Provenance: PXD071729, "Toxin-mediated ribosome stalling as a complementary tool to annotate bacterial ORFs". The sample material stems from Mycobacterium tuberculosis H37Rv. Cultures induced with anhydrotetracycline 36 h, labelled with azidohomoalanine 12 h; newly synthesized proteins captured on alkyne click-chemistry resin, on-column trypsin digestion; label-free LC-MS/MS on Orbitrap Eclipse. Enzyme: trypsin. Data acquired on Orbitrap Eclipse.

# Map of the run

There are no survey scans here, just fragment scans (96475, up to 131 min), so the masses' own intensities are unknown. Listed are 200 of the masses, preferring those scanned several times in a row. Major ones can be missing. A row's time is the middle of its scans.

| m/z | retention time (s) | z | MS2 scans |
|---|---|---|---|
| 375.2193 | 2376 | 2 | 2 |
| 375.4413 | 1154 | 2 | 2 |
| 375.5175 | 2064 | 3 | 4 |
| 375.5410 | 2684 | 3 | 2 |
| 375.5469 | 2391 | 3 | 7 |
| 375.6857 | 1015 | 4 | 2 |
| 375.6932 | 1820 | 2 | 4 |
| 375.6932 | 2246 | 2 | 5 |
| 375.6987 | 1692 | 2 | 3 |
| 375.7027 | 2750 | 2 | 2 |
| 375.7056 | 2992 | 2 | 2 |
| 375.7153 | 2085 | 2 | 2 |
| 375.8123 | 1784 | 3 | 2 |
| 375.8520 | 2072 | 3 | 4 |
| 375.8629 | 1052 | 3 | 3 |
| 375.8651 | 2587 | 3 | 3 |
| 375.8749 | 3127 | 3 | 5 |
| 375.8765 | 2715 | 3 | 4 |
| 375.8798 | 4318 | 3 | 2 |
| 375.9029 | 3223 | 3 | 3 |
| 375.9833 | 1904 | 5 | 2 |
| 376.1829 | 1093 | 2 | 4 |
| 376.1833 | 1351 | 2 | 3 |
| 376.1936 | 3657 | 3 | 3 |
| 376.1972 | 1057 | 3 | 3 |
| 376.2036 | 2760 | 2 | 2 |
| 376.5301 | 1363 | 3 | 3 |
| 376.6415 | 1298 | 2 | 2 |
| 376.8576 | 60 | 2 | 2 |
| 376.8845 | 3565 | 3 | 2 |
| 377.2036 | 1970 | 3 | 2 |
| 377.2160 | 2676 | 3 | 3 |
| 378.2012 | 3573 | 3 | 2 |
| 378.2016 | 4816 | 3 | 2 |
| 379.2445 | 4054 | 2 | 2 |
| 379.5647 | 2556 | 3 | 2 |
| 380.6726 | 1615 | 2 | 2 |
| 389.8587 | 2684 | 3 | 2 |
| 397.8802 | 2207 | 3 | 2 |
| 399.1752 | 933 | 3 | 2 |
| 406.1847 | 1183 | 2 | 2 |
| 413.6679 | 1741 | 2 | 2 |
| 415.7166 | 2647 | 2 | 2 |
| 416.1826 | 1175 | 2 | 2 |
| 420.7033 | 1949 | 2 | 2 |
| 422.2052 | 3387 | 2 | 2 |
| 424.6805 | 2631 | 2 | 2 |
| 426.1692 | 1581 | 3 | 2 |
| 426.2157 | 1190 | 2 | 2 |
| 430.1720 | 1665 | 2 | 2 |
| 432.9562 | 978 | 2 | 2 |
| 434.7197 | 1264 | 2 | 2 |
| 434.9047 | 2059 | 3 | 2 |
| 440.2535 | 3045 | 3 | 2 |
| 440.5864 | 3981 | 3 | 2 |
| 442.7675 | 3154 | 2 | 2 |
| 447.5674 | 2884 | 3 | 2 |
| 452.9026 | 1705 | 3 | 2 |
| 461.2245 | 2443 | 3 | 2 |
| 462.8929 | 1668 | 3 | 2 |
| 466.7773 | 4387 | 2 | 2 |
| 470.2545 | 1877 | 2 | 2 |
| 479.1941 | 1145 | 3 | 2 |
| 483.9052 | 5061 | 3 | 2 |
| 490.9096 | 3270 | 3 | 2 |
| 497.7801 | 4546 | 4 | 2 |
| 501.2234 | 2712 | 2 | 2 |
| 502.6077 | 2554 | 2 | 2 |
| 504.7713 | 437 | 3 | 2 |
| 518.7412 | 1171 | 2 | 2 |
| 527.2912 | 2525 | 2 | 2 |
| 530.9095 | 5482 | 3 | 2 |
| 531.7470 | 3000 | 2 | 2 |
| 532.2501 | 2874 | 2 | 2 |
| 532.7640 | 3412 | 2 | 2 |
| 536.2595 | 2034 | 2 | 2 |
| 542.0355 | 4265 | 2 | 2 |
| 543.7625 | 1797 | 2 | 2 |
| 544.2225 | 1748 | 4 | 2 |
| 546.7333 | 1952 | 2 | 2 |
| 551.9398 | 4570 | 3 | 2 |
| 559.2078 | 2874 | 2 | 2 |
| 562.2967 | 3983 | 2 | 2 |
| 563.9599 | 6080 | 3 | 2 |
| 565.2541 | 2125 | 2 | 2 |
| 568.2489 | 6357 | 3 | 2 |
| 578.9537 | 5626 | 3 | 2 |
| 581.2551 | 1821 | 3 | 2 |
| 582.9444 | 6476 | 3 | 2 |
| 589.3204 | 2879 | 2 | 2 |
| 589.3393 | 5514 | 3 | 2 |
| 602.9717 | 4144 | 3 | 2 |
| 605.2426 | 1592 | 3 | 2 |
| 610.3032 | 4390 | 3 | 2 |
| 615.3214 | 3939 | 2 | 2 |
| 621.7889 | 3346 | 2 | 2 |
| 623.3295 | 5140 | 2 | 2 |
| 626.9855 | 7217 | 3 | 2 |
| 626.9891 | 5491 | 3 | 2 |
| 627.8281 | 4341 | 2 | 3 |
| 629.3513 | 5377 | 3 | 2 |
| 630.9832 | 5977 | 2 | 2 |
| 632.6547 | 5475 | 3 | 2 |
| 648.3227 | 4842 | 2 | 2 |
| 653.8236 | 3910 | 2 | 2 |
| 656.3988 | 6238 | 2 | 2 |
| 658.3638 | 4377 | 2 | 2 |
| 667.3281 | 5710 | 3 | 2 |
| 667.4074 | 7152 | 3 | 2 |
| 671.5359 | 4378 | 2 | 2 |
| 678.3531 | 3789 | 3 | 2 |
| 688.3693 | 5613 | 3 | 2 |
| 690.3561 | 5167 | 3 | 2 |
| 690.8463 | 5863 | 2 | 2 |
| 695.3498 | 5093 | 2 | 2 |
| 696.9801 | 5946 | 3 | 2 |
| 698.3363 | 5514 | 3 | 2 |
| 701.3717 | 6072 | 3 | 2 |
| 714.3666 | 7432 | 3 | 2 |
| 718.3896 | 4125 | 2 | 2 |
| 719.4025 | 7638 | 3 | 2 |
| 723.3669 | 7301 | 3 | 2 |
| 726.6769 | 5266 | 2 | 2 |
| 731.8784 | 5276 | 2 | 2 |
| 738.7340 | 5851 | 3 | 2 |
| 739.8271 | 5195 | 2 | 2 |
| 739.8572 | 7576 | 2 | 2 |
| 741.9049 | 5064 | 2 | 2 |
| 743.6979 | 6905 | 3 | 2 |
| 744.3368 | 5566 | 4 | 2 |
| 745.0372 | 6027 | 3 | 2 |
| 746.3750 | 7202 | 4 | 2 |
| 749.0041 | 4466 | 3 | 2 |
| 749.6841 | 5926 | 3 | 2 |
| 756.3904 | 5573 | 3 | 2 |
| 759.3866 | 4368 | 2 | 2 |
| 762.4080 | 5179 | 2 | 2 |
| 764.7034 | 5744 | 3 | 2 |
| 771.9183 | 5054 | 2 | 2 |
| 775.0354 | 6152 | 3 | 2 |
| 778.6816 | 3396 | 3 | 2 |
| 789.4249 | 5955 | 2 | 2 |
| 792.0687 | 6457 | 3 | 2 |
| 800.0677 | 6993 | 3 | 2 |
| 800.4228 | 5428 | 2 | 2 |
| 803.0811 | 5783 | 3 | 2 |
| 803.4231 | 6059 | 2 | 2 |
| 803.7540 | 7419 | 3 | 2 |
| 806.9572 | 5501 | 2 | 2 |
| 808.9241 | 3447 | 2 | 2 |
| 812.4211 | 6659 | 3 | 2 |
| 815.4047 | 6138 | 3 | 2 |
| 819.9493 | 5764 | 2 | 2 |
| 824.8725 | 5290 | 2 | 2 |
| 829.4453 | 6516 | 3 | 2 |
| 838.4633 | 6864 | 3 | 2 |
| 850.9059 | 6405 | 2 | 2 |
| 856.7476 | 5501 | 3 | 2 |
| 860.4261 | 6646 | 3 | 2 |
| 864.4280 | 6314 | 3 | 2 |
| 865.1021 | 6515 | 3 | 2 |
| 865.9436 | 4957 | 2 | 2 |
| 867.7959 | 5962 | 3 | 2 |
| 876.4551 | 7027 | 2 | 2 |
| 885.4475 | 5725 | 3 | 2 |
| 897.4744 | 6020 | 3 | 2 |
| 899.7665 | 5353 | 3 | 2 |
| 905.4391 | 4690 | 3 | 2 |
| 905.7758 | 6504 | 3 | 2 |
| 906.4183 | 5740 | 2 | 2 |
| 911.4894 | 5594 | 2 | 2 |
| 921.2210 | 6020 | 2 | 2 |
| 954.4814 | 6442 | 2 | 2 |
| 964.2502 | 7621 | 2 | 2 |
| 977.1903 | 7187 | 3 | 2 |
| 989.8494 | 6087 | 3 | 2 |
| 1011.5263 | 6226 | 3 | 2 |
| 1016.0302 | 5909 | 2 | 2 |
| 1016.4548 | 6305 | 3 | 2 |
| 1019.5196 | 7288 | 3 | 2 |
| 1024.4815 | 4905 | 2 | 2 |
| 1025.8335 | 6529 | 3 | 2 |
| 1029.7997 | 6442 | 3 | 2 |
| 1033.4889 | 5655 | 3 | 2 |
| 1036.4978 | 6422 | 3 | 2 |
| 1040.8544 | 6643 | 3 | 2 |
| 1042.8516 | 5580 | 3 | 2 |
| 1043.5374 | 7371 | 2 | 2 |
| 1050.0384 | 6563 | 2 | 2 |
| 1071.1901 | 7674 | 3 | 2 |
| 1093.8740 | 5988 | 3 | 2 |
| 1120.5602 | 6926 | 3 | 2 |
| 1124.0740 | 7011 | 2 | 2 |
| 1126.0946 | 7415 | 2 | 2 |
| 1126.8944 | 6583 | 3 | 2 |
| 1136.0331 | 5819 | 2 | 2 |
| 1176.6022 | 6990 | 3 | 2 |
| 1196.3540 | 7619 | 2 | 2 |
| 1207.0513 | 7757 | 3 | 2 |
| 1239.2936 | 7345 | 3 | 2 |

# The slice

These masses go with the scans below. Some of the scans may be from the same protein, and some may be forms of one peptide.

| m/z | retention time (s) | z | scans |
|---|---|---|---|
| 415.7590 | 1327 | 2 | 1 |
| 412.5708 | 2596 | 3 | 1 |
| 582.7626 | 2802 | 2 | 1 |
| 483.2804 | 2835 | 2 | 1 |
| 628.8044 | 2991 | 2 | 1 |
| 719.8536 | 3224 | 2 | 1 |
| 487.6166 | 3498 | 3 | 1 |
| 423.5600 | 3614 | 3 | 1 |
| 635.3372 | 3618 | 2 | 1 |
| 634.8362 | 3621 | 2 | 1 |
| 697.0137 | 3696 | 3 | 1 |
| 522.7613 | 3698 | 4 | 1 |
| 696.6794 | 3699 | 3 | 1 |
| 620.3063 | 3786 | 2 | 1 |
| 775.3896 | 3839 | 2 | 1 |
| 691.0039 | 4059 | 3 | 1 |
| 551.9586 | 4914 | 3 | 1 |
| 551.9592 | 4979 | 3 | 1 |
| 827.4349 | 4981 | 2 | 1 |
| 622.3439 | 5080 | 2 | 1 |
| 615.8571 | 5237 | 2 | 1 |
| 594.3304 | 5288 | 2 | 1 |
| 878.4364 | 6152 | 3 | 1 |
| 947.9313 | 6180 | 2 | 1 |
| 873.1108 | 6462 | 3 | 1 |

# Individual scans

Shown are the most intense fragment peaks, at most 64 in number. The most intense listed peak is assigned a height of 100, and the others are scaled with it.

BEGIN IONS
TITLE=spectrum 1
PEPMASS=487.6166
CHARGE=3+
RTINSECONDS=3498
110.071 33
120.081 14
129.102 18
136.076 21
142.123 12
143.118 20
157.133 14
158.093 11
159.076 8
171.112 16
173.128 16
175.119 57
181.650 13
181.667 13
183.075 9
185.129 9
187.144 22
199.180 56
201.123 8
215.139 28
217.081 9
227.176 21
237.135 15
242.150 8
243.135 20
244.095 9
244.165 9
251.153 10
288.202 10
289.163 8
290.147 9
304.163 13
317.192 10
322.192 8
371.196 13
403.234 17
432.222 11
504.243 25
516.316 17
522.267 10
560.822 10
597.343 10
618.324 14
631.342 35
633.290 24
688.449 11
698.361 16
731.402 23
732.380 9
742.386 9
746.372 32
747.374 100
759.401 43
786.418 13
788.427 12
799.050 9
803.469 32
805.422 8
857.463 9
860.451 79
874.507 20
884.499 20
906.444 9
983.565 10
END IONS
Matched peaks:
ion	m/z
y1	175.12
y2	288.20
y5	597.34
y8	884.50
y9	983.57
y10²⁺	560.82
b2	242.15
y1-NH3	158.09
immonium H	110.07
Putative peptide: LQVHVTSVTHAIR (0.90)
Protein: Possible transcriptional regulatory protein (Rv0737, I6Y8K3)

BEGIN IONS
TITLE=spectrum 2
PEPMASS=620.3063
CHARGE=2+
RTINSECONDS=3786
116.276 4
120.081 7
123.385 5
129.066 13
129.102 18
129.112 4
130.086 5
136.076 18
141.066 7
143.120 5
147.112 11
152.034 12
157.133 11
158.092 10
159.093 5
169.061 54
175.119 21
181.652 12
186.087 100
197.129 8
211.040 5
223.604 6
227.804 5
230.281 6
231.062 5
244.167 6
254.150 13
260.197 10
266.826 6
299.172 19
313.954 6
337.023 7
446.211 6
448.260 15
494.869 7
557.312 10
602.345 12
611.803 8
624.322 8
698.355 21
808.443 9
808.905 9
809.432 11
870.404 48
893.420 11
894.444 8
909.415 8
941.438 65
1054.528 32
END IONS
Matched peaks:
ion	m/z
y1	147.11
y2	260.20
y4	448.26
y6	698.36
y8	870.40
y9	941.44
y10	1054.53
b2	186.09
b3	299.17
y1-H2O	129.10
y1-NH3	130.09
b2-NH3	169.06
a2	158.09
internal AG	129.07
immonium Y	136.08
Putative peptide: GQIAGDSYGMLK (0.99)
Protein: Probable soluble pyridine nucleotide transhydrogenase (sthA, P9WHH5)

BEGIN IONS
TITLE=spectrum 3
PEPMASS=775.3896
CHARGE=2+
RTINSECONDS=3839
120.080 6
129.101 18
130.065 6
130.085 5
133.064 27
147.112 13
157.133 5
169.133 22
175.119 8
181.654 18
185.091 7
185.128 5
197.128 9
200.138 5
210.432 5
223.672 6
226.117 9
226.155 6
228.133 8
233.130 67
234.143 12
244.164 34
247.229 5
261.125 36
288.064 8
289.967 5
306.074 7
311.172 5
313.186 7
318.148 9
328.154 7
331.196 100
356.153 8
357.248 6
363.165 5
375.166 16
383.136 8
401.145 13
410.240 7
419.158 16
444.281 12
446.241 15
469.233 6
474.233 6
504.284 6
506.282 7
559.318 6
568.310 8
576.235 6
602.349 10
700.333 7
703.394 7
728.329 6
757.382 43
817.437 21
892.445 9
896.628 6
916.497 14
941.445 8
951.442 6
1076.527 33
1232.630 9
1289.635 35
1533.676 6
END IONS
Matched peaks:
ion	m/z
y1	147.11
y2	234.14
y3	331.20
y4	444.28
y6	602.35
y7	703.39
y8	817.44
y9	916.50
y10	1076.53
y12	1232.63
y13	1289.64
b2	261.13
b3	318.15
b4	375.17
b5	474.23
y1-H2O	129.10
y1-NH3	130.09
y3-H2O	313.19
b2-CH4SO	197.13
b4-CH4SO	311.17
b5-CH4SO	410.24
b10-CH4SO	941.45
a2	233.13
a5	446.24
internal PS	185.09
internal LGG	228.13
Putative peptide: M(+15.99)LGGVC(+57.02)VNTGTIPSK (0.99)
Protein: Probable soluble pyridine nucleotide transhydrogenase (sthA, P9WHH5)

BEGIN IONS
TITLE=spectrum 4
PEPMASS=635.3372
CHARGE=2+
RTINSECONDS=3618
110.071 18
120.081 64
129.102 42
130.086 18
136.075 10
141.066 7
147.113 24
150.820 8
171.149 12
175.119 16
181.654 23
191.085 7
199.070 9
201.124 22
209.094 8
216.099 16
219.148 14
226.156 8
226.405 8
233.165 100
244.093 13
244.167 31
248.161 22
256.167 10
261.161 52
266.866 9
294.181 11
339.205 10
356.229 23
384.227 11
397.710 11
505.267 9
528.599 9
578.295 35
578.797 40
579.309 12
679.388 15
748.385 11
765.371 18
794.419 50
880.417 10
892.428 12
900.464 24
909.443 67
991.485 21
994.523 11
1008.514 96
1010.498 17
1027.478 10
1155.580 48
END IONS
Matched peaks:
ion	m/z
y1	147.11
y2	248.16
y5	679.39
y6	794.42
y6²⁺	397.71
y7	909.44
y8	1008.51
y9	1155.58
y9²⁺	578.30
b2	261.16
y1-H2O	129.10
y1-NH3	130.09
y8-NH3	991.49
a2	233.17
immonium F	120.08
y9²⁺ isotope	578.80
Putative peptide: IFVDDRFQTK via the M+1 peak (0.99)
Protein: Probable soluble pyridine nucleotide transhydrogenase (sthA, P9WHH5)

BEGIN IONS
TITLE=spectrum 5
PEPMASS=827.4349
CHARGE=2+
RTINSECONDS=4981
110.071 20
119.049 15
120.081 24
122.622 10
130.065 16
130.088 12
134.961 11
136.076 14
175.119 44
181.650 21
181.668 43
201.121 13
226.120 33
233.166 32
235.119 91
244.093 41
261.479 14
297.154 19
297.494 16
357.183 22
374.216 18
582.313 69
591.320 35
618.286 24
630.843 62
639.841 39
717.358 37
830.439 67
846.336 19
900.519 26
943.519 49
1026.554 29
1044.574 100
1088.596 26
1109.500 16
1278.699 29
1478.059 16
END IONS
Matched peaks:
ion	m/z
y1	175.12
y3	374.22
y5	618.29
y6	717.36
y7	830.44
y8	943.52
y9	1044.57
y10²⁺	591.32
y11	1278.70
y11²⁺	639.84
y3-NH3	357.18
y9-H2O	1026.55
y10-H2O²⁺	582.31
y11-H2O²⁺	630.84
a2	233.17
internal PH	235.12
internal DQ	244.09
immonium H	110.07
immonium F	120.08
Putative peptide: FIDPHTILVEDQAR (0.99)
Protein: Probable soluble pyridine nucleotide transhydrogenase (sthA, P9WHH5)

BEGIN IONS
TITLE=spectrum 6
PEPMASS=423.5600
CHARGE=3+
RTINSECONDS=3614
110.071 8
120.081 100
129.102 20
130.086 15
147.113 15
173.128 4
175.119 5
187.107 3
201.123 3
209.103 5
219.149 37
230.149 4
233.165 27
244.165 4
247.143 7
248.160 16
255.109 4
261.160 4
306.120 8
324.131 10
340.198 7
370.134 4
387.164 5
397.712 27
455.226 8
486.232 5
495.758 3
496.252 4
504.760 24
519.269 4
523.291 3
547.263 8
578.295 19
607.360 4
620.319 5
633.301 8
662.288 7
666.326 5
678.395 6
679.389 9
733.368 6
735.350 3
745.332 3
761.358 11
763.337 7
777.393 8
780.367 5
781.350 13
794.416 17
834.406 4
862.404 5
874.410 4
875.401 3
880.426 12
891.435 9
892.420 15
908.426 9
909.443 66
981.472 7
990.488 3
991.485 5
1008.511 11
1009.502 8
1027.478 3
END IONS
Matched peaks:
ion	m/z
y1	147.11
y2	248.16
y4	523.29
y5	679.39
y5²⁺	340.20
y6	794.42
y6²⁺	397.71
y7	909.44
y7²⁺	455.23
y8	1008.51
y8²⁺	504.76
y9²⁺	578.30
b2	261.16
y1-H2O	129.10
y1-NH3	130.09
y2-H2O	230.15
y6-NH3	777.39
y7-H2O	891.44
y7-NH3	892.42
y8-NH3	991.49
y8-H2O²⁺	495.76
a2	233.17
internal FV-CO	219.15
internal FV	247.14
internal DDR	387.16
internal VDDR	486.23
internal DRFQ	547.26
immonium F	120.08
Putative peptide: IFVDDRFQTK (0.99)
Protein: Probable soluble pyridine nucleotide transhydrogenase (sthA, P9WHH5)

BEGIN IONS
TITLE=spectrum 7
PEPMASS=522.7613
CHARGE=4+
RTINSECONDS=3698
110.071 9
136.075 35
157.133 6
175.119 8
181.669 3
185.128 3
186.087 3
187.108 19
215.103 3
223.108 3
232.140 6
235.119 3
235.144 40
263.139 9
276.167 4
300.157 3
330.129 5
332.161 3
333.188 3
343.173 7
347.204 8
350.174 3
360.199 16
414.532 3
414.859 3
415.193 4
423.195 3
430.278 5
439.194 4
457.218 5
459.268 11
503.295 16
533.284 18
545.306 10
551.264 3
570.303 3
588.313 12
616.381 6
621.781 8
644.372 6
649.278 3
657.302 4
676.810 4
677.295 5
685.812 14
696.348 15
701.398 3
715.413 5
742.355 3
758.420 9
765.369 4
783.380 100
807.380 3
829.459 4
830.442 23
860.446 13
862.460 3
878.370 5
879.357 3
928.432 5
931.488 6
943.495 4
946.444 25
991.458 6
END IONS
Matched peaks:
ion	m/z
y1	175.12
y2	232.14
y3	360.20
y4	459.27
y5	588.31
y6	701.40
y7	758.42
y8	829.46
y9	943.50
b2	186.09
b4	415.19
y3-NH3	343.17
y5-H2O	570.30
b6-H2O	649.28
b8-NH3	878.37
b8-H2O²⁺	439.19
b9-NH3	991.46
b11-NH3²⁺	621.78
b12-NH3²⁺	657.30
b13-NH3²⁺	685.81
b14-NH3²⁺	742.36
internal GLE	300.16
immonium H	110.07
Putative peptide: QGQTDHLDLHNAGLEVQGR (0.99)
Protein: Probable soluble pyridine nucleotide transhydrogenase (sthA, P9WHH5)
Further peaks fit a co-eluting peptide: VYSYWATR, charge 2, m/z 523.26; its peaks: b2 263.14, y2 276.17, y3 347.20, b3 350.17, y4 533.28, y5 696.35, y6 783.38, y7 946.44

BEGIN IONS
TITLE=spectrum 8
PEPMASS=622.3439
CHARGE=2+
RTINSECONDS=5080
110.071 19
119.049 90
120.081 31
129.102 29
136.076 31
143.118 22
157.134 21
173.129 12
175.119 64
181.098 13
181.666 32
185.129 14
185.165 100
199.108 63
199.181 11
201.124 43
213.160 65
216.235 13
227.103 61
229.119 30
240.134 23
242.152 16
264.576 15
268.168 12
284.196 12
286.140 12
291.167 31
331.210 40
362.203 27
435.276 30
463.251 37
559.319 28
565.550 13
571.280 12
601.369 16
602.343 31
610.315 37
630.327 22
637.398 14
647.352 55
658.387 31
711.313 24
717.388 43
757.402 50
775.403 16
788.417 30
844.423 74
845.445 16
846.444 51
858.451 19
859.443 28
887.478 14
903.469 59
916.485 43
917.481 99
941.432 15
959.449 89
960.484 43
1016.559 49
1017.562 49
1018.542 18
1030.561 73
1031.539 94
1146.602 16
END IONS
Matched peaks:
ion	m/z
y1	175.12
y5	602.34
y7	788.42
y8	859.44
y9	960.48
y10	1031.54
b2	213.16
b3	284.20
a2	185.17
internal GAL	242.15
Putative peptide: VLATAADWGALR (0.99)
Protein: Uncharacterized N-acetyltransferase Rv2669 (Rv2669, P9WQG5)
Further peaks fit a co-eluting peptide: GDIDSFFTASGK, charge 2, m/z 622.79; its peaks: b3 286.14, y3 291.17, y4 362.20, y5 463.25, y8 844.42, y9 959.45

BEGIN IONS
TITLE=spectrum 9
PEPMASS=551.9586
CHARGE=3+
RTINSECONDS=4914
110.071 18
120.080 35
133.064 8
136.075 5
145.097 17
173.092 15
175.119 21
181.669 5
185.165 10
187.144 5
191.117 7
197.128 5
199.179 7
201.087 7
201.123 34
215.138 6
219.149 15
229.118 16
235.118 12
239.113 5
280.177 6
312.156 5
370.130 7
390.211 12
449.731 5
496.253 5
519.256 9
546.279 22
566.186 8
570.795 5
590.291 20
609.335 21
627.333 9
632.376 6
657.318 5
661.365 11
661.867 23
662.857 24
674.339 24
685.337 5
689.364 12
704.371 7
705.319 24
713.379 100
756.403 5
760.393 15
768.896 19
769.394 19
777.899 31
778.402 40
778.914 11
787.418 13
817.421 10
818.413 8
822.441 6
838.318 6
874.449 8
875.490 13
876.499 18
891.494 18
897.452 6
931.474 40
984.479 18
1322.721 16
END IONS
Matched peaks:
ion	m/z
y1	175.12
y4	496.25
y5	609.34
y8	984.48
y9²⁺	570.80
y10²⁺	627.33
y11²⁺	662.86
y12²⁺	713.38
y13²⁺	777.90
b2	229.12
y12-H2O²⁺	704.37
y13-H2O²⁺	768.90
y13-NH3²⁺	769.39
b3-H2O	312.16
a2	201.12
prec-NH3³⁺	546.28
internal TA-CO	145.10
internal TA	173.09
immonium F	120.08
immonium Y	136.08
y13²⁺ isotope	778.40
Putative peptide: VETALRPYDLSFSR (0.99)
Protein: Possible transcriptional regulatory protein (Rv0737, I6Y8K3)

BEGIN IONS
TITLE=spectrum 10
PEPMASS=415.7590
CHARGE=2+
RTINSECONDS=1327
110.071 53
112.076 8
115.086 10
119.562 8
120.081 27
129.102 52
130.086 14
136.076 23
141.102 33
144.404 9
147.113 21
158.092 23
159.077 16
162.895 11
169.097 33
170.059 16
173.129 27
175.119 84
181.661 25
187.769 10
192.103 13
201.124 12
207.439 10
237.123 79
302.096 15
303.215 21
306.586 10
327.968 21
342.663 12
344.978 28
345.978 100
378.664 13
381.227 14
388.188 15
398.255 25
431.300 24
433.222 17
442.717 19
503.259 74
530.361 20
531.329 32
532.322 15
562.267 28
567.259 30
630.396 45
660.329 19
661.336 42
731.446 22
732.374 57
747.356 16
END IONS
Matched peaks:
ion	m/z
y1	175.12
y2	303.22
y4	531.33
y5	630.40
y6	731.45
b2	201.12
y1-NH3	158.09
a2	173.13
Putative peptide: VTVVEKR (0.98)
Protein: Probable soluble pyridine nucleotide transhydrogenase (sthA, P9WHH5)

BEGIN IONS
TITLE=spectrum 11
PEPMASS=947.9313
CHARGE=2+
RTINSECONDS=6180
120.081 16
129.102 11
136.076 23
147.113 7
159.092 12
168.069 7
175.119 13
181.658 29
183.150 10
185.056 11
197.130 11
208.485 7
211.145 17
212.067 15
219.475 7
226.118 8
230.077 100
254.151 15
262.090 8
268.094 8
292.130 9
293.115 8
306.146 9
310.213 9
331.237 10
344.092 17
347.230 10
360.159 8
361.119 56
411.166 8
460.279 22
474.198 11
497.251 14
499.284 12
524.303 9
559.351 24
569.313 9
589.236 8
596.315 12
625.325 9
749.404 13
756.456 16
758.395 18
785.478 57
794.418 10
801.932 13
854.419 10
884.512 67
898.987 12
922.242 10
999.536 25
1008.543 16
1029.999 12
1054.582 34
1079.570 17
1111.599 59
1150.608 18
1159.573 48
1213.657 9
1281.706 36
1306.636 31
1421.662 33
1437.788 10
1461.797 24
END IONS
Matched peaks:
ion	m/z
y1	147.11
y3	331.24
y4	460.28
y5	559.35
y8	884.51
y9	999.54
y10	1159.57
y11	1306.64
y12	1421.66
b2	230.08
b3	361.12
b4	474.20
b5	589.24
y1-H2O	129.10
b2-H2O	212.07
b3-NH3	344.09
internal MLD	360.16
internal PEVVEA	625.33
immonium F	120.08
Putative peptide: DNMLDFC(+57.02)DPEVVEALK (0.99)
Protein: Probable soluble pyridine nucleotide transhydrogenase (sthA, P9WHH5)

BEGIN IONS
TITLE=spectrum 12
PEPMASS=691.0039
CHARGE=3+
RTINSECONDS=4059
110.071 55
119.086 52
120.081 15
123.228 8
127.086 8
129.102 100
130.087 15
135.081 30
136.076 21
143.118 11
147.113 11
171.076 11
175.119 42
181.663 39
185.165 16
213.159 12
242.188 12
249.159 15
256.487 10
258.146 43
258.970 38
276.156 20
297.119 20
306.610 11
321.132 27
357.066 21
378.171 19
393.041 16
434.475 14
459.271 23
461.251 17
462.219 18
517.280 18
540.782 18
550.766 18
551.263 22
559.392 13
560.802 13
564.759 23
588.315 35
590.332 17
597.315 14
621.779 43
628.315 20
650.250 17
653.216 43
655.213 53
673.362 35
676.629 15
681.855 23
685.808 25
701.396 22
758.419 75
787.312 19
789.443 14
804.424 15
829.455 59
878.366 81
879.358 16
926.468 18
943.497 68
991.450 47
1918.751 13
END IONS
Relative to scan 7, this peptide measures about 17.03 Da lighter. Recurring here: that scan's y1, y4, y5, y6, y7, y8 and y9.
Matched peaks:
ion	m/z
y1	175.12
y4	459.27
y5	588.32
y6	701.40
y7	758.42
y8	829.46
y9	943.50
y10²⁺	540.78
b3	297.12
b6	650.25
b8	878.37
b9	991.45
b10²⁺	564.76
b11²⁺	621.78
b13²⁺	685.81
y9-NH3	926.47
immonium H	110.07
Putative peptide: (-17.03)-QGQTDHLDLHNAGLEVQGR (0.99)
Protein: Probable soluble pyridine nucleotide transhydrogenase (sthA, P9WHH5)

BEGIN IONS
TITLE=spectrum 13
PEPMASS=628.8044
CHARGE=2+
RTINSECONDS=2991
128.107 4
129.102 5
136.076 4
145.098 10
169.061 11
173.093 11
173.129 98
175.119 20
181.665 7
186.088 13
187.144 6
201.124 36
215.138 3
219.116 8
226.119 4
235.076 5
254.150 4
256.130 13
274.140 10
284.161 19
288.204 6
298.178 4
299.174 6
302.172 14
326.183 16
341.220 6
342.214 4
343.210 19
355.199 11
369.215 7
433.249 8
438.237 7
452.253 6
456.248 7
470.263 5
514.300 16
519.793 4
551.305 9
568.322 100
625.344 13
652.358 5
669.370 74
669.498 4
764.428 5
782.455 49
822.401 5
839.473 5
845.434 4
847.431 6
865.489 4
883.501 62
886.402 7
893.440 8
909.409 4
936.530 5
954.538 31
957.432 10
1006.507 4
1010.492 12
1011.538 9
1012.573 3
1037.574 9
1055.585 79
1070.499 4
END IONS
Matched peaks: none
Putative peptide: unassigned

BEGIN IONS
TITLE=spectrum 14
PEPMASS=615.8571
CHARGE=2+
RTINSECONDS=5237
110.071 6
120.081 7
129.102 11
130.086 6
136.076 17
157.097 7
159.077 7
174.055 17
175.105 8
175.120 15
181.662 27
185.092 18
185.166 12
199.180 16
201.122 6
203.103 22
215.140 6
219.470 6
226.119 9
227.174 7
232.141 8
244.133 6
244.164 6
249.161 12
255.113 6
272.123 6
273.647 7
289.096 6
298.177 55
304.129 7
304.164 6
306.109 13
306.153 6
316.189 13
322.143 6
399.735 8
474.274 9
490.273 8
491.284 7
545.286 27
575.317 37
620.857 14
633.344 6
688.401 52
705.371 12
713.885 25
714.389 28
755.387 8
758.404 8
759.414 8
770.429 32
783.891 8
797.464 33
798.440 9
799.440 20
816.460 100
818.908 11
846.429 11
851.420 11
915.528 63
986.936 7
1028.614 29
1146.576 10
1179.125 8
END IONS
Matched peaks:
ion	m/z
y1	175.12
y2	232.14
y5	575.32
y6	688.40
y7	816.46
y8	915.53
y9	1028.61
b2	203.10
b3	316.19
y7-NH3	799.44
b2-H2O	185.09
b3-H2O	298.18
a2	175.11
internal TL	215.14
Putative peptide: TTLVQITELGR (0.99)
Protein: Possible transcriptional regulatory protein (Rv0737, I6Y8K3)

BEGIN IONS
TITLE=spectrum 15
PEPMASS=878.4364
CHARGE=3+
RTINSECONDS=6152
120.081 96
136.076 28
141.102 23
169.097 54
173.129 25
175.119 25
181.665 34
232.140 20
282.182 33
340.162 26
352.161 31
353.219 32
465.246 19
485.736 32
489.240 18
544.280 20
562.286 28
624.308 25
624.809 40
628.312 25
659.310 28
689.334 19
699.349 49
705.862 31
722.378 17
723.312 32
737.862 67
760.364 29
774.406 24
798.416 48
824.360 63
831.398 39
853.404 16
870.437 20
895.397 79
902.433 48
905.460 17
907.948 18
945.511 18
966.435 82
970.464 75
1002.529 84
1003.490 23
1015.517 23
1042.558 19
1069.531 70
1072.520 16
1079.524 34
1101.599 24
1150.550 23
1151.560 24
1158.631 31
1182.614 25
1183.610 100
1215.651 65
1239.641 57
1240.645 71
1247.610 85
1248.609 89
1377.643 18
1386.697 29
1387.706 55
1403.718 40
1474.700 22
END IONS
Matched peaks:
ion	m/z
y1	175.12
y2	232.14
y4	489.24
y6	723.31
y7	824.36
y8	895.40
y9	966.44
y10	1079.52
y11	1150.55
y12	1247.61
y12²⁺	624.31
b3	352.16
b4	465.25
b5	628.31
b6	699.35
b7	798.42
b9	970.46
b9²⁺	485.74
b10	1069.53
b11	1182.61
b12	1239.64
b13	1386.70
y6-CH4SO	659.31
y7-CH4SO	760.36
y8-CH4SO	831.40
y9-CH4SO	902.43
y10-CH4SO	1015.52
y12-CH4SO	1183.61
y13-NH3	1377.64
y13-NH3²⁺	689.33
y14-CH4SO	1387.71
internal PA-CO	141.10
internal PA	169.10
internal PAL	282.18
internal PALA	353.22
immonium F	120.08
immonium Y	136.08
y11 isotope	1151.56
b12 isotope	1240.65
y12 isotope	1248.61
Putative peptide: VDHIYAVGDVIGFPALAATSM(+15.99)EQGR (0.99)
Protein: Probable soluble pyridine nucleotide transhydrogenase (sthA, P9WHH5)

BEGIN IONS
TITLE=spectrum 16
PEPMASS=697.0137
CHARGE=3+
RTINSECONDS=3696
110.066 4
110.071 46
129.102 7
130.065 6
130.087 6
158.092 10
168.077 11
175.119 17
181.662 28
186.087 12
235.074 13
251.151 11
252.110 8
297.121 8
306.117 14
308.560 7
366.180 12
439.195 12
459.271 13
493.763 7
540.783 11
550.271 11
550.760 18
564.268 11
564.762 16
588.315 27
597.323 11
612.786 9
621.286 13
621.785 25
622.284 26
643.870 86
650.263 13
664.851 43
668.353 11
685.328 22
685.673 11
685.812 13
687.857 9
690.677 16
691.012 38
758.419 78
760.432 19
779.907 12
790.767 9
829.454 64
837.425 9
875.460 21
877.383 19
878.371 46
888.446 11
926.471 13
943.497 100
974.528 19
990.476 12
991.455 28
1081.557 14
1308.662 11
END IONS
Matched peaks:
ion	m/z
y1	175.12
y4	459.27
y5	588.32
y7	758.42
y8	829.45
y9	943.50
y10²⁺	540.78
y11²⁺	597.32
y12	1308.66
y14²⁺	779.91
y15²⁺	837.43
b2	186.09
y9-NH3	926.47
b2-H2O	168.08
b3-NH3	297.12
b6-NH3	650.26
b8-H2O	877.38
b8-NH3	878.37
b8-H2O²⁺	439.20
b9-H2O	990.48
b9-NH3	991.46
b10-H2O²⁺	564.27
b10-NH3²⁺	564.76
b11-H2O²⁺	621.29
b11-NH3²⁺	621.79
b13-H2O²⁺	685.33
b13-NH3²⁺	685.81
a2	158.09
prec-H2O³⁺	690.68
prec-NH3³⁺	691.01
internal HL	251.15
internal HN	252.11
internal DHL	366.18
immonium H	110.07
b11-NH3²⁺ isotope	622.28
Putative peptide: QGQTDHLDLHNAGLEVQGR via the M+1 peak (0.99)
Protein: Probable soluble pyridine nucleotide transhydrogenase (sthA, P9WHH5)

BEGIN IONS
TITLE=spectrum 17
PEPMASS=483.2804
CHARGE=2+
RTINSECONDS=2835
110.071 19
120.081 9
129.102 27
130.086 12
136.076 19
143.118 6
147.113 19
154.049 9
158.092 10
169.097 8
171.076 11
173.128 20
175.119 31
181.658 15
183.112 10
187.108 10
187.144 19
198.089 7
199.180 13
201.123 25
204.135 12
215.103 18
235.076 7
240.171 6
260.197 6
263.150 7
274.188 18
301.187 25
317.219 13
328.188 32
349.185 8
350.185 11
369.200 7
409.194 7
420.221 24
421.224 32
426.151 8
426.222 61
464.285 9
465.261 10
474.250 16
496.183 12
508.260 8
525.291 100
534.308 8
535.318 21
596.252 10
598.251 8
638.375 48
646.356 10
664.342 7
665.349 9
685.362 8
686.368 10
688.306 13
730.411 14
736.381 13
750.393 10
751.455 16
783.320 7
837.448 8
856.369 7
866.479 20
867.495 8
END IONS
Matched peaks:
ion	m/z
y1	175.12
y3	369.20
y4	426.22
y5	525.29
y5²⁺	263.15
y6	638.38
y7	751.46
y8	866.48
b2	215.10
b3	328.19
y1-NH3	158.09
y4-NH3	409.19
y5-NH3	508.26
a2	187.11
immonium H	110.07
Putative peptide: VDLIVGHGR (0.99)
Protein: Probable soluble pyridine nucleotide transhydrogenase (sthA, P9WHH5)

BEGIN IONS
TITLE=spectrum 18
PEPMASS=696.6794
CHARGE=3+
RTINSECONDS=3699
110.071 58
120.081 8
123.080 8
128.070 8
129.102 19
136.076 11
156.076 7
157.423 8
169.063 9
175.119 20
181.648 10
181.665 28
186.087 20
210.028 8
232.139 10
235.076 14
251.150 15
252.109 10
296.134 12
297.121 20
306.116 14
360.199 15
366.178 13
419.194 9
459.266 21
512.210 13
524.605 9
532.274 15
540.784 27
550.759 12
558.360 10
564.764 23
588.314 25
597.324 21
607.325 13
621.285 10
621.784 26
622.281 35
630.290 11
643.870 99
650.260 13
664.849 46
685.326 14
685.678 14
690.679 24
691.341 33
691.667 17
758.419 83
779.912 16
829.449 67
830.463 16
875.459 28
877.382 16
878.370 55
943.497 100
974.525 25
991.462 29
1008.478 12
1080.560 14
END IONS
The same neutral mass as scan 7, in a different charge state and at about the same time. The peaks in common include that scan's y1, y2, y3, y4, y5, y7, y8 and y9.
Matched peaks:
ion	m/z
y1	175.12
y2	232.14
y3	360.20
y4	459.27
y5	588.31
y7	758.42
y8	829.45
y9	943.50
y10	1080.56
y10²⁺	540.78
y11²⁺	597.32
y14²⁺	779.91
b2	186.09
b9	1008.48
b11²⁺	630.29
y10-NH3²⁺	532.27
b2-NH3	169.06
b3-H2O	296.13
b3-NH3	297.12
b5-H2O	512.21
b6-NH3	650.26
b8-H2O	877.38
b8-NH3	878.37
b9-NH3	991.46
b10-NH3²⁺	564.76
b11-H2O²⁺	621.29
b11-NH3²⁺	621.78
b13-H2O²⁺	685.33
prec-H2O³⁺	690.68
internal HL	251.15
internal HN	252.11
internal DHL	366.18
immonium H	110.07
b11-NH3²⁺ isotope	622.28
Putative peptide: QGQTDHLDLHNAGLEVQGR (0.99)
Protein: Probable soluble pyridine nucleotide transhydrogenase (sthA, P9WHH5)

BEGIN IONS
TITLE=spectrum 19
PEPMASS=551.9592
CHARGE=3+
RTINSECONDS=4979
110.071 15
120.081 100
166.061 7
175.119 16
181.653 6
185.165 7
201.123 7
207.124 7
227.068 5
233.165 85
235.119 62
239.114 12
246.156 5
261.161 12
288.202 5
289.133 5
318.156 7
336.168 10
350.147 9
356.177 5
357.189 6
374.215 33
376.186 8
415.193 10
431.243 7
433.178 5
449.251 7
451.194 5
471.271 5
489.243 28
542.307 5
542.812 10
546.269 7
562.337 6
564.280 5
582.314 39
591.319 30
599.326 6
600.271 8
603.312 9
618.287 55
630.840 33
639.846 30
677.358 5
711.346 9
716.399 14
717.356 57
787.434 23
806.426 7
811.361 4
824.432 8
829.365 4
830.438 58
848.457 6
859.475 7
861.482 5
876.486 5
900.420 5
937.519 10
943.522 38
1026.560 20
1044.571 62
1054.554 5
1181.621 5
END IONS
The same neutral mass as scan 5, in a different charge state and at about the same time. Shared peaks include that scan's y3, y5, y6, y7, y8, y9, y10²⁺ and y11²⁺.
Matched peaks:
ion	m/z
y1	175.12
y2	246.16
y3	374.22
y4	489.24
y5	618.29
y6	717.36
y7	830.44
y8	943.52
y9	1044.57
y10	1181.62
y10²⁺	591.32
y11²⁺	639.85
b2	261.16
b3	376.19
b6	711.35
b6²⁺	356.18
b7	824.43
b8	937.52
y3-NH3	357.19
y5-H2O	600.27
y9-H2O	1026.56
y10-H2O²⁺	582.31
y11-H2O²⁺	630.84
b7-H2O	806.43
a2	233.17
internal PH-CO	207.12
internal PH	235.12
internal HT	239.11
internal PHT-H2O	318.16
internal PHT	336.17
internal DPH	350.15
internal PHTI	449.25
internal DPHT	451.19
internal PHTIL	562.34
immonium H	110.07
immonium F	120.08
Putative peptide: FIDPHTILVEDQAR (0.99)
Protein: Probable soluble pyridine nucleotide transhydrogenase (sthA, P9WHH5)

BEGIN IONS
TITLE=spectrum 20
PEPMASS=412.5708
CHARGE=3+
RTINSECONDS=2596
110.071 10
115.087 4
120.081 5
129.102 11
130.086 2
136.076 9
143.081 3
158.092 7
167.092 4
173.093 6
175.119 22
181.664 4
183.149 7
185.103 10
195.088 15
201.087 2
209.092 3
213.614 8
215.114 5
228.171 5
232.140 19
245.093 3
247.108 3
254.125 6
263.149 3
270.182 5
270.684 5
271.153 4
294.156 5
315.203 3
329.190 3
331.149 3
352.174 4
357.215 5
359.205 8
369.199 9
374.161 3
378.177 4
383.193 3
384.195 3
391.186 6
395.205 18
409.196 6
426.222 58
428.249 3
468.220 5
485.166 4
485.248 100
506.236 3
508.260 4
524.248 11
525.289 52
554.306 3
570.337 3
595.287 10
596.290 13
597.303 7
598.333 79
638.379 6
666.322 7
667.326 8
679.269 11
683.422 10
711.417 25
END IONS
Relative to scan 17, the neutral mass is about 270.14 Da heavier. The peaks in common include that scan's y1, y3, y4, y5, y5²⁺ and y6. Moved by the same mass: that scan's b2 to 485.25 (b4 here), b3 to 598.33 (b5 here).
Matched peaks:
ion	m/z
y1	175.12
y2	232.14
y3	369.20
y3²⁺	185.10
y4	426.22
y4²⁺	213.61
y5	525.29
y5²⁺	263.15
y6	638.38
b2	271.15
b4	485.25
b5	598.33
b6	711.42
y1-NH3	158.09
y2-NH3	215.11
y3-NH3	352.17
y4-NH3	409.20
y5-NH3	508.26
b2-NH3	254.13
b4-NH3	468.22
a5	570.34
a6	683.42
internal GH-CO	167.09
internal GH	195.09
internal IVG	270.18
internal VGH	294.16
immonium H	110.07
Putative peptide: NRVDLIVGHGR (0.99)
Protein: Probable soluble pyridine nucleotide transhydrogenase (sthA, P9WHH5)

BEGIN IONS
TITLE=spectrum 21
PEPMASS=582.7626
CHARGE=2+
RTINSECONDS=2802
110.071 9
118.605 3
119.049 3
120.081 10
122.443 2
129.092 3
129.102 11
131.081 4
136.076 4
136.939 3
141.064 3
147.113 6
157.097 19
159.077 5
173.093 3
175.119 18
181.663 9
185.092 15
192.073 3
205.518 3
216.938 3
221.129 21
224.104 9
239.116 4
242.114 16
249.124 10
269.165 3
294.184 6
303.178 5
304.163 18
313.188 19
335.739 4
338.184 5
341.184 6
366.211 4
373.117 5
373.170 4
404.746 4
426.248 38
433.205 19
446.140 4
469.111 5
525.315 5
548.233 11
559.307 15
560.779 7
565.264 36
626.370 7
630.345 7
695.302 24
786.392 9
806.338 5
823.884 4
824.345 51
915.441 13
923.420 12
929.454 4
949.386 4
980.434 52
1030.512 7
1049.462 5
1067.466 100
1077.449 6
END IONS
Matched peaks:
ion	m/z
y1	175.12
y2	304.16
y3	433.21
y4	548.23
y5	695.30
y6	824.35
y7	923.42
y8	980.43
y9	1067.47
b2	185.09
b3	242.11
b4	341.18
y6-H2O	806.34
y9-H2O	1049.46
b3-H2O	224.10
a2	157.10
a4	313.19
internal SGVE	373.17
immonium F	120.08
Putative peptide: PSGVEFDEER (0.99)
Protein: Probable soluble pyridine nucleotide transhydrogenase (sthA, P9WHH5)

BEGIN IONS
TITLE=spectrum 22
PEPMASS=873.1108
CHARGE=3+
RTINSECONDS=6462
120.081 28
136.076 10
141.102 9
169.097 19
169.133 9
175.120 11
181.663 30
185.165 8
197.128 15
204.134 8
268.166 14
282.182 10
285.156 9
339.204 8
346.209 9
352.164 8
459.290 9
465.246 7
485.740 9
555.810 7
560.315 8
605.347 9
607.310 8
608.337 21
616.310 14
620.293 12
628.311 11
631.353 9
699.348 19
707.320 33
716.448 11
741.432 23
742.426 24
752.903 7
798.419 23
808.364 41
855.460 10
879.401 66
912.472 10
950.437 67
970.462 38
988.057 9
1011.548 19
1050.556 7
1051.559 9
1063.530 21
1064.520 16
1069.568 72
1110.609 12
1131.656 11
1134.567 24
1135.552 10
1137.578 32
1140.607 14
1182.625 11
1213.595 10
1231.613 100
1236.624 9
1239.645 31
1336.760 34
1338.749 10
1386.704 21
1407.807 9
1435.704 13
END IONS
Relative to scan 15, this peptide measures about 15.98 Da lighter. The peaks in common include scan 15's b6, b7, b9, b9²⁺, b11, b12, b13 and y1. Moved by the same mass: scan 15's y6 to 707.32, y7 to 808.36, y8 to 879.40, y9 to 950.44, y10 to 1063.53.
Matched peaks:
ion	m/z
y1	175.12
y5	620.29
y6	707.32
y7	808.36
y8	879.40
y9	950.44
y10	1063.53
y11	1134.57
y12	1231.61
y12²⁺	616.31
y14	1435.70
b3	352.16
b4	465.25
b5	628.31
b6	699.35
b7	798.42
b9	970.46
b9²⁺	485.74
b11	1182.63
b12	1239.65
b13	1386.70
y12-H2O	1213.60
y12-H2O²⁺	607.31
internal PA-CO	141.10
internal PA	169.10
internal PAL	282.18
immonium F	120.08
immonium Y	136.08
Putative peptide: VDHIYAVGDVIGFPALAATSMEQGR (0.99)
Protein: Probable soluble pyridine nucleotide transhydrogenase (sthA, P9WHH5)

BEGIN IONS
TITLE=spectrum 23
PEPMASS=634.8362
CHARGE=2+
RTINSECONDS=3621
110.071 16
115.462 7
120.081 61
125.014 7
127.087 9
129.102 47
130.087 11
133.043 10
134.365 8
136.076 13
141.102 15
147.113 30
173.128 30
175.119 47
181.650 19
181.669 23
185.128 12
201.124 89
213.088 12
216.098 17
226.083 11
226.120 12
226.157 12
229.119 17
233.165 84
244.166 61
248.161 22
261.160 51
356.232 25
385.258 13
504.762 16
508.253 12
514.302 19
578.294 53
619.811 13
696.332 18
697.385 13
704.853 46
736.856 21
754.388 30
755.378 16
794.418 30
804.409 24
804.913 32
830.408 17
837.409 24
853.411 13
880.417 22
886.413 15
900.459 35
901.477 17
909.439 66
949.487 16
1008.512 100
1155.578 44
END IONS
Same neutral mass as scan 6, in a different charge state and at about the same time. Recurring here: scan 6's b2, y1, y2, y6, y7, y8, y8²⁺ and y9²⁺.
Matched peaks:
ion	m/z
y1	147.11
y2	248.16
y6	794.42
y7	909.44
y8	1008.51
y8²⁺	504.76
y9	1155.58
y9²⁺	578.29
b2	261.16
y1-H2O	129.10
y1-NH3	130.09
a2	233.17
immonium F	120.08
Putative peptide: IFVDDRFQTK (0.99)
Protein: Probable soluble pyridine nucleotide transhydrogenase (sthA, P9WHH5)

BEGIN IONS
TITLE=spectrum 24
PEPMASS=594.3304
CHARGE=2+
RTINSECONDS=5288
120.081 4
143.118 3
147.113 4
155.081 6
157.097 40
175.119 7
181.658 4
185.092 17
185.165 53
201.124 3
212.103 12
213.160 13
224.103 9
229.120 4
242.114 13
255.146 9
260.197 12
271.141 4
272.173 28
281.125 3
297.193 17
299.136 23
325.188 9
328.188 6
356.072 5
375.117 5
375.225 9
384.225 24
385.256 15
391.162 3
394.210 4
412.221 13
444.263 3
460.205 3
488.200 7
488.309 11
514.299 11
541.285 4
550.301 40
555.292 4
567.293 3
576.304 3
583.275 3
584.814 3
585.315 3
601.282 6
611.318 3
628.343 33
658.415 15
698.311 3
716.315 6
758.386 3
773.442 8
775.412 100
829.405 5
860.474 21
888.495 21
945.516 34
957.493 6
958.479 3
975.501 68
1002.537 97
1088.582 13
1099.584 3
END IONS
Matched peaks:
ion	m/z
y1	147.11
y2	260.20
y3	375.23
y4	488.31
y6	658.42
y7	773.44
y8	860.47
y9	975.50
y10	1088.58
b2	213.16
b3	328.19
y9-H2O	957.49
y9-NH3	958.48
a2	185.17
internal DSDG	375.12
Putative peptide: VLDSDGILDLK (0.99)
Protein: Probable soluble pyridine nucleotide transhydrogenase (sthA, P9WHH5)
Further peaks fit a co-eluting peptide: SPGGIFNELPR, charge 2, m/z 593.82; its peaks: y1 175.12, b2 185.09, b3 242.11, y2 272.17, b4 299.14, y3 385.26, b5 412.22, y4 514.30, y5 628.34, y6 775.41, y7 888.50, y8 945.52, y9 1002.54, y10 1099.58

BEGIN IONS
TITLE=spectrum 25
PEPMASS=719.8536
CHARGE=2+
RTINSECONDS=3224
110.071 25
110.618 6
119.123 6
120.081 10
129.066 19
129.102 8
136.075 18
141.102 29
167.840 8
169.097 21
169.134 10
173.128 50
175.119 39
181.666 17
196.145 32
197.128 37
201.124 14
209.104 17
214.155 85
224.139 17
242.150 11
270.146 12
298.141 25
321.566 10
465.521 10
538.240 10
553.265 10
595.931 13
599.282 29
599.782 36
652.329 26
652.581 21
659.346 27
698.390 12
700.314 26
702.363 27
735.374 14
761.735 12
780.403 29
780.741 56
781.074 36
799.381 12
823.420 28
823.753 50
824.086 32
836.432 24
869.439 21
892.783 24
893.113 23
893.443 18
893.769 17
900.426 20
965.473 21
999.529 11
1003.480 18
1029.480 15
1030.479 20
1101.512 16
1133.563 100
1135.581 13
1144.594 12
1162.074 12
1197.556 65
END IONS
Matched peaks:
ion	m/z
y1	175.12
y5	553.27
y6	700.31
y7	799.38
y8	900.43
y9	1029.48
y11	1197.56
y11²⁺	599.28
b2	242.15
y8-CH4SO	836.43
y9-CH4SO	965.47
y11-CH4SO	1133.56
b2-H2O	224.14
a2	214.16
internal PAE	298.14
immonium Y	136.08
y11²⁺ isotope	599.78
Putative peptide: QIPAETVM(+15.99)YSAGR (0.99)
Protein: Probable soluble pyridine nucleotide transhydrogenase (sthA, P9WHH5)

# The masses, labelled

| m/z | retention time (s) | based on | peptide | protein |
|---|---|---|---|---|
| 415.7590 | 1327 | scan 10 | VTVVEKR | sthA |
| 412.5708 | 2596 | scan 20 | NRVDLIVGHGR | sthA |
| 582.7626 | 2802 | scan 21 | PSGVEFDEER | sthA |
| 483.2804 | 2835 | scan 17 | VDLIVGHGR | sthA |
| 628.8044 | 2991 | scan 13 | no label | - |
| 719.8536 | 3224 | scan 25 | QIPAETVM(+15.99)YSAGR | sthA |
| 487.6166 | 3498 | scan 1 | LQVHVTSVTHAIR | Possible transcriptional regulatory protein (I6Y8K3) |
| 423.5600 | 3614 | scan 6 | IFVDDRFQTK | sthA |
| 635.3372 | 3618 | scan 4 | IFVDDRFQTK via the M+1 peak | sthA |
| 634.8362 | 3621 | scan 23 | IFVDDRFQTK | sthA |
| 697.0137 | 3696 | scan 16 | QGQTDHLDLHNAGLEVQGR via the M+1 peak | sthA |
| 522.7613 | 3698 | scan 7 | QGQTDHLDLHNAGLEVQGR | sthA |
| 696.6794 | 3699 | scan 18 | QGQTDHLDLHNAGLEVQGR | sthA |
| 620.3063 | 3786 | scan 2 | GQIAGDSYGMLK | sthA |
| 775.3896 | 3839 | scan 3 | M(+15.99)LGGVC(+57.02)VNTGTIPSK | sthA |
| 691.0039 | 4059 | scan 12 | (-17.03)-QGQTDHLDLHNAGLEVQGR | sthA |
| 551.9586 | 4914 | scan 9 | VETALRPYDLSFSR | Possible transcriptional regulatory protein (I6Y8K3) |
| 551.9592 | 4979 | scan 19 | FIDPHTILVEDQAR | sthA |
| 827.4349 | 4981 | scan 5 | FIDPHTILVEDQAR | sthA |
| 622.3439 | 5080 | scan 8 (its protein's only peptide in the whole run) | VLATAADWGALR | Rv2669 (rests on one peptide) |
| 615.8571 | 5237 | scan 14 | TTLVQITELGR | Possible transcriptional regulatory protein (I6Y8K3) |
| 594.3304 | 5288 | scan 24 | VLDSDGILDLK | sthA |
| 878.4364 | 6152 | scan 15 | VDHIYAVGDVIGFPALAATSM(+15.99)EQGR | sthA |
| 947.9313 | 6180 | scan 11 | DNMLDFC(+57.02)DPEVVEALK | sthA |
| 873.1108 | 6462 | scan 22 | VDHIYAVGDVIGFPALAATSMEQGR | sthA |

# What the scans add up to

- Scans 1, 9 and 14: 3 peptides of Possible transcriptional regulatory protein (Rv0737, I6Y8K3). These scans cover residues 45-58, 82-94 and 113-123 of its 165 residues.
- Scans 2, 3, 4, 5, 6, 7, 10, 11, 12, 15, 16, 17, 18, 19, 20, 21, 22, 23, 24 and 25: 13 peptides of Probable soluble pyridine nucleotide transhydrogenase (sthA, P9WHH5). These scans cover residues 37-51, 106-130, 152-172, 201-223, 258-289, 292-326 and 384-395 of its 468 residues.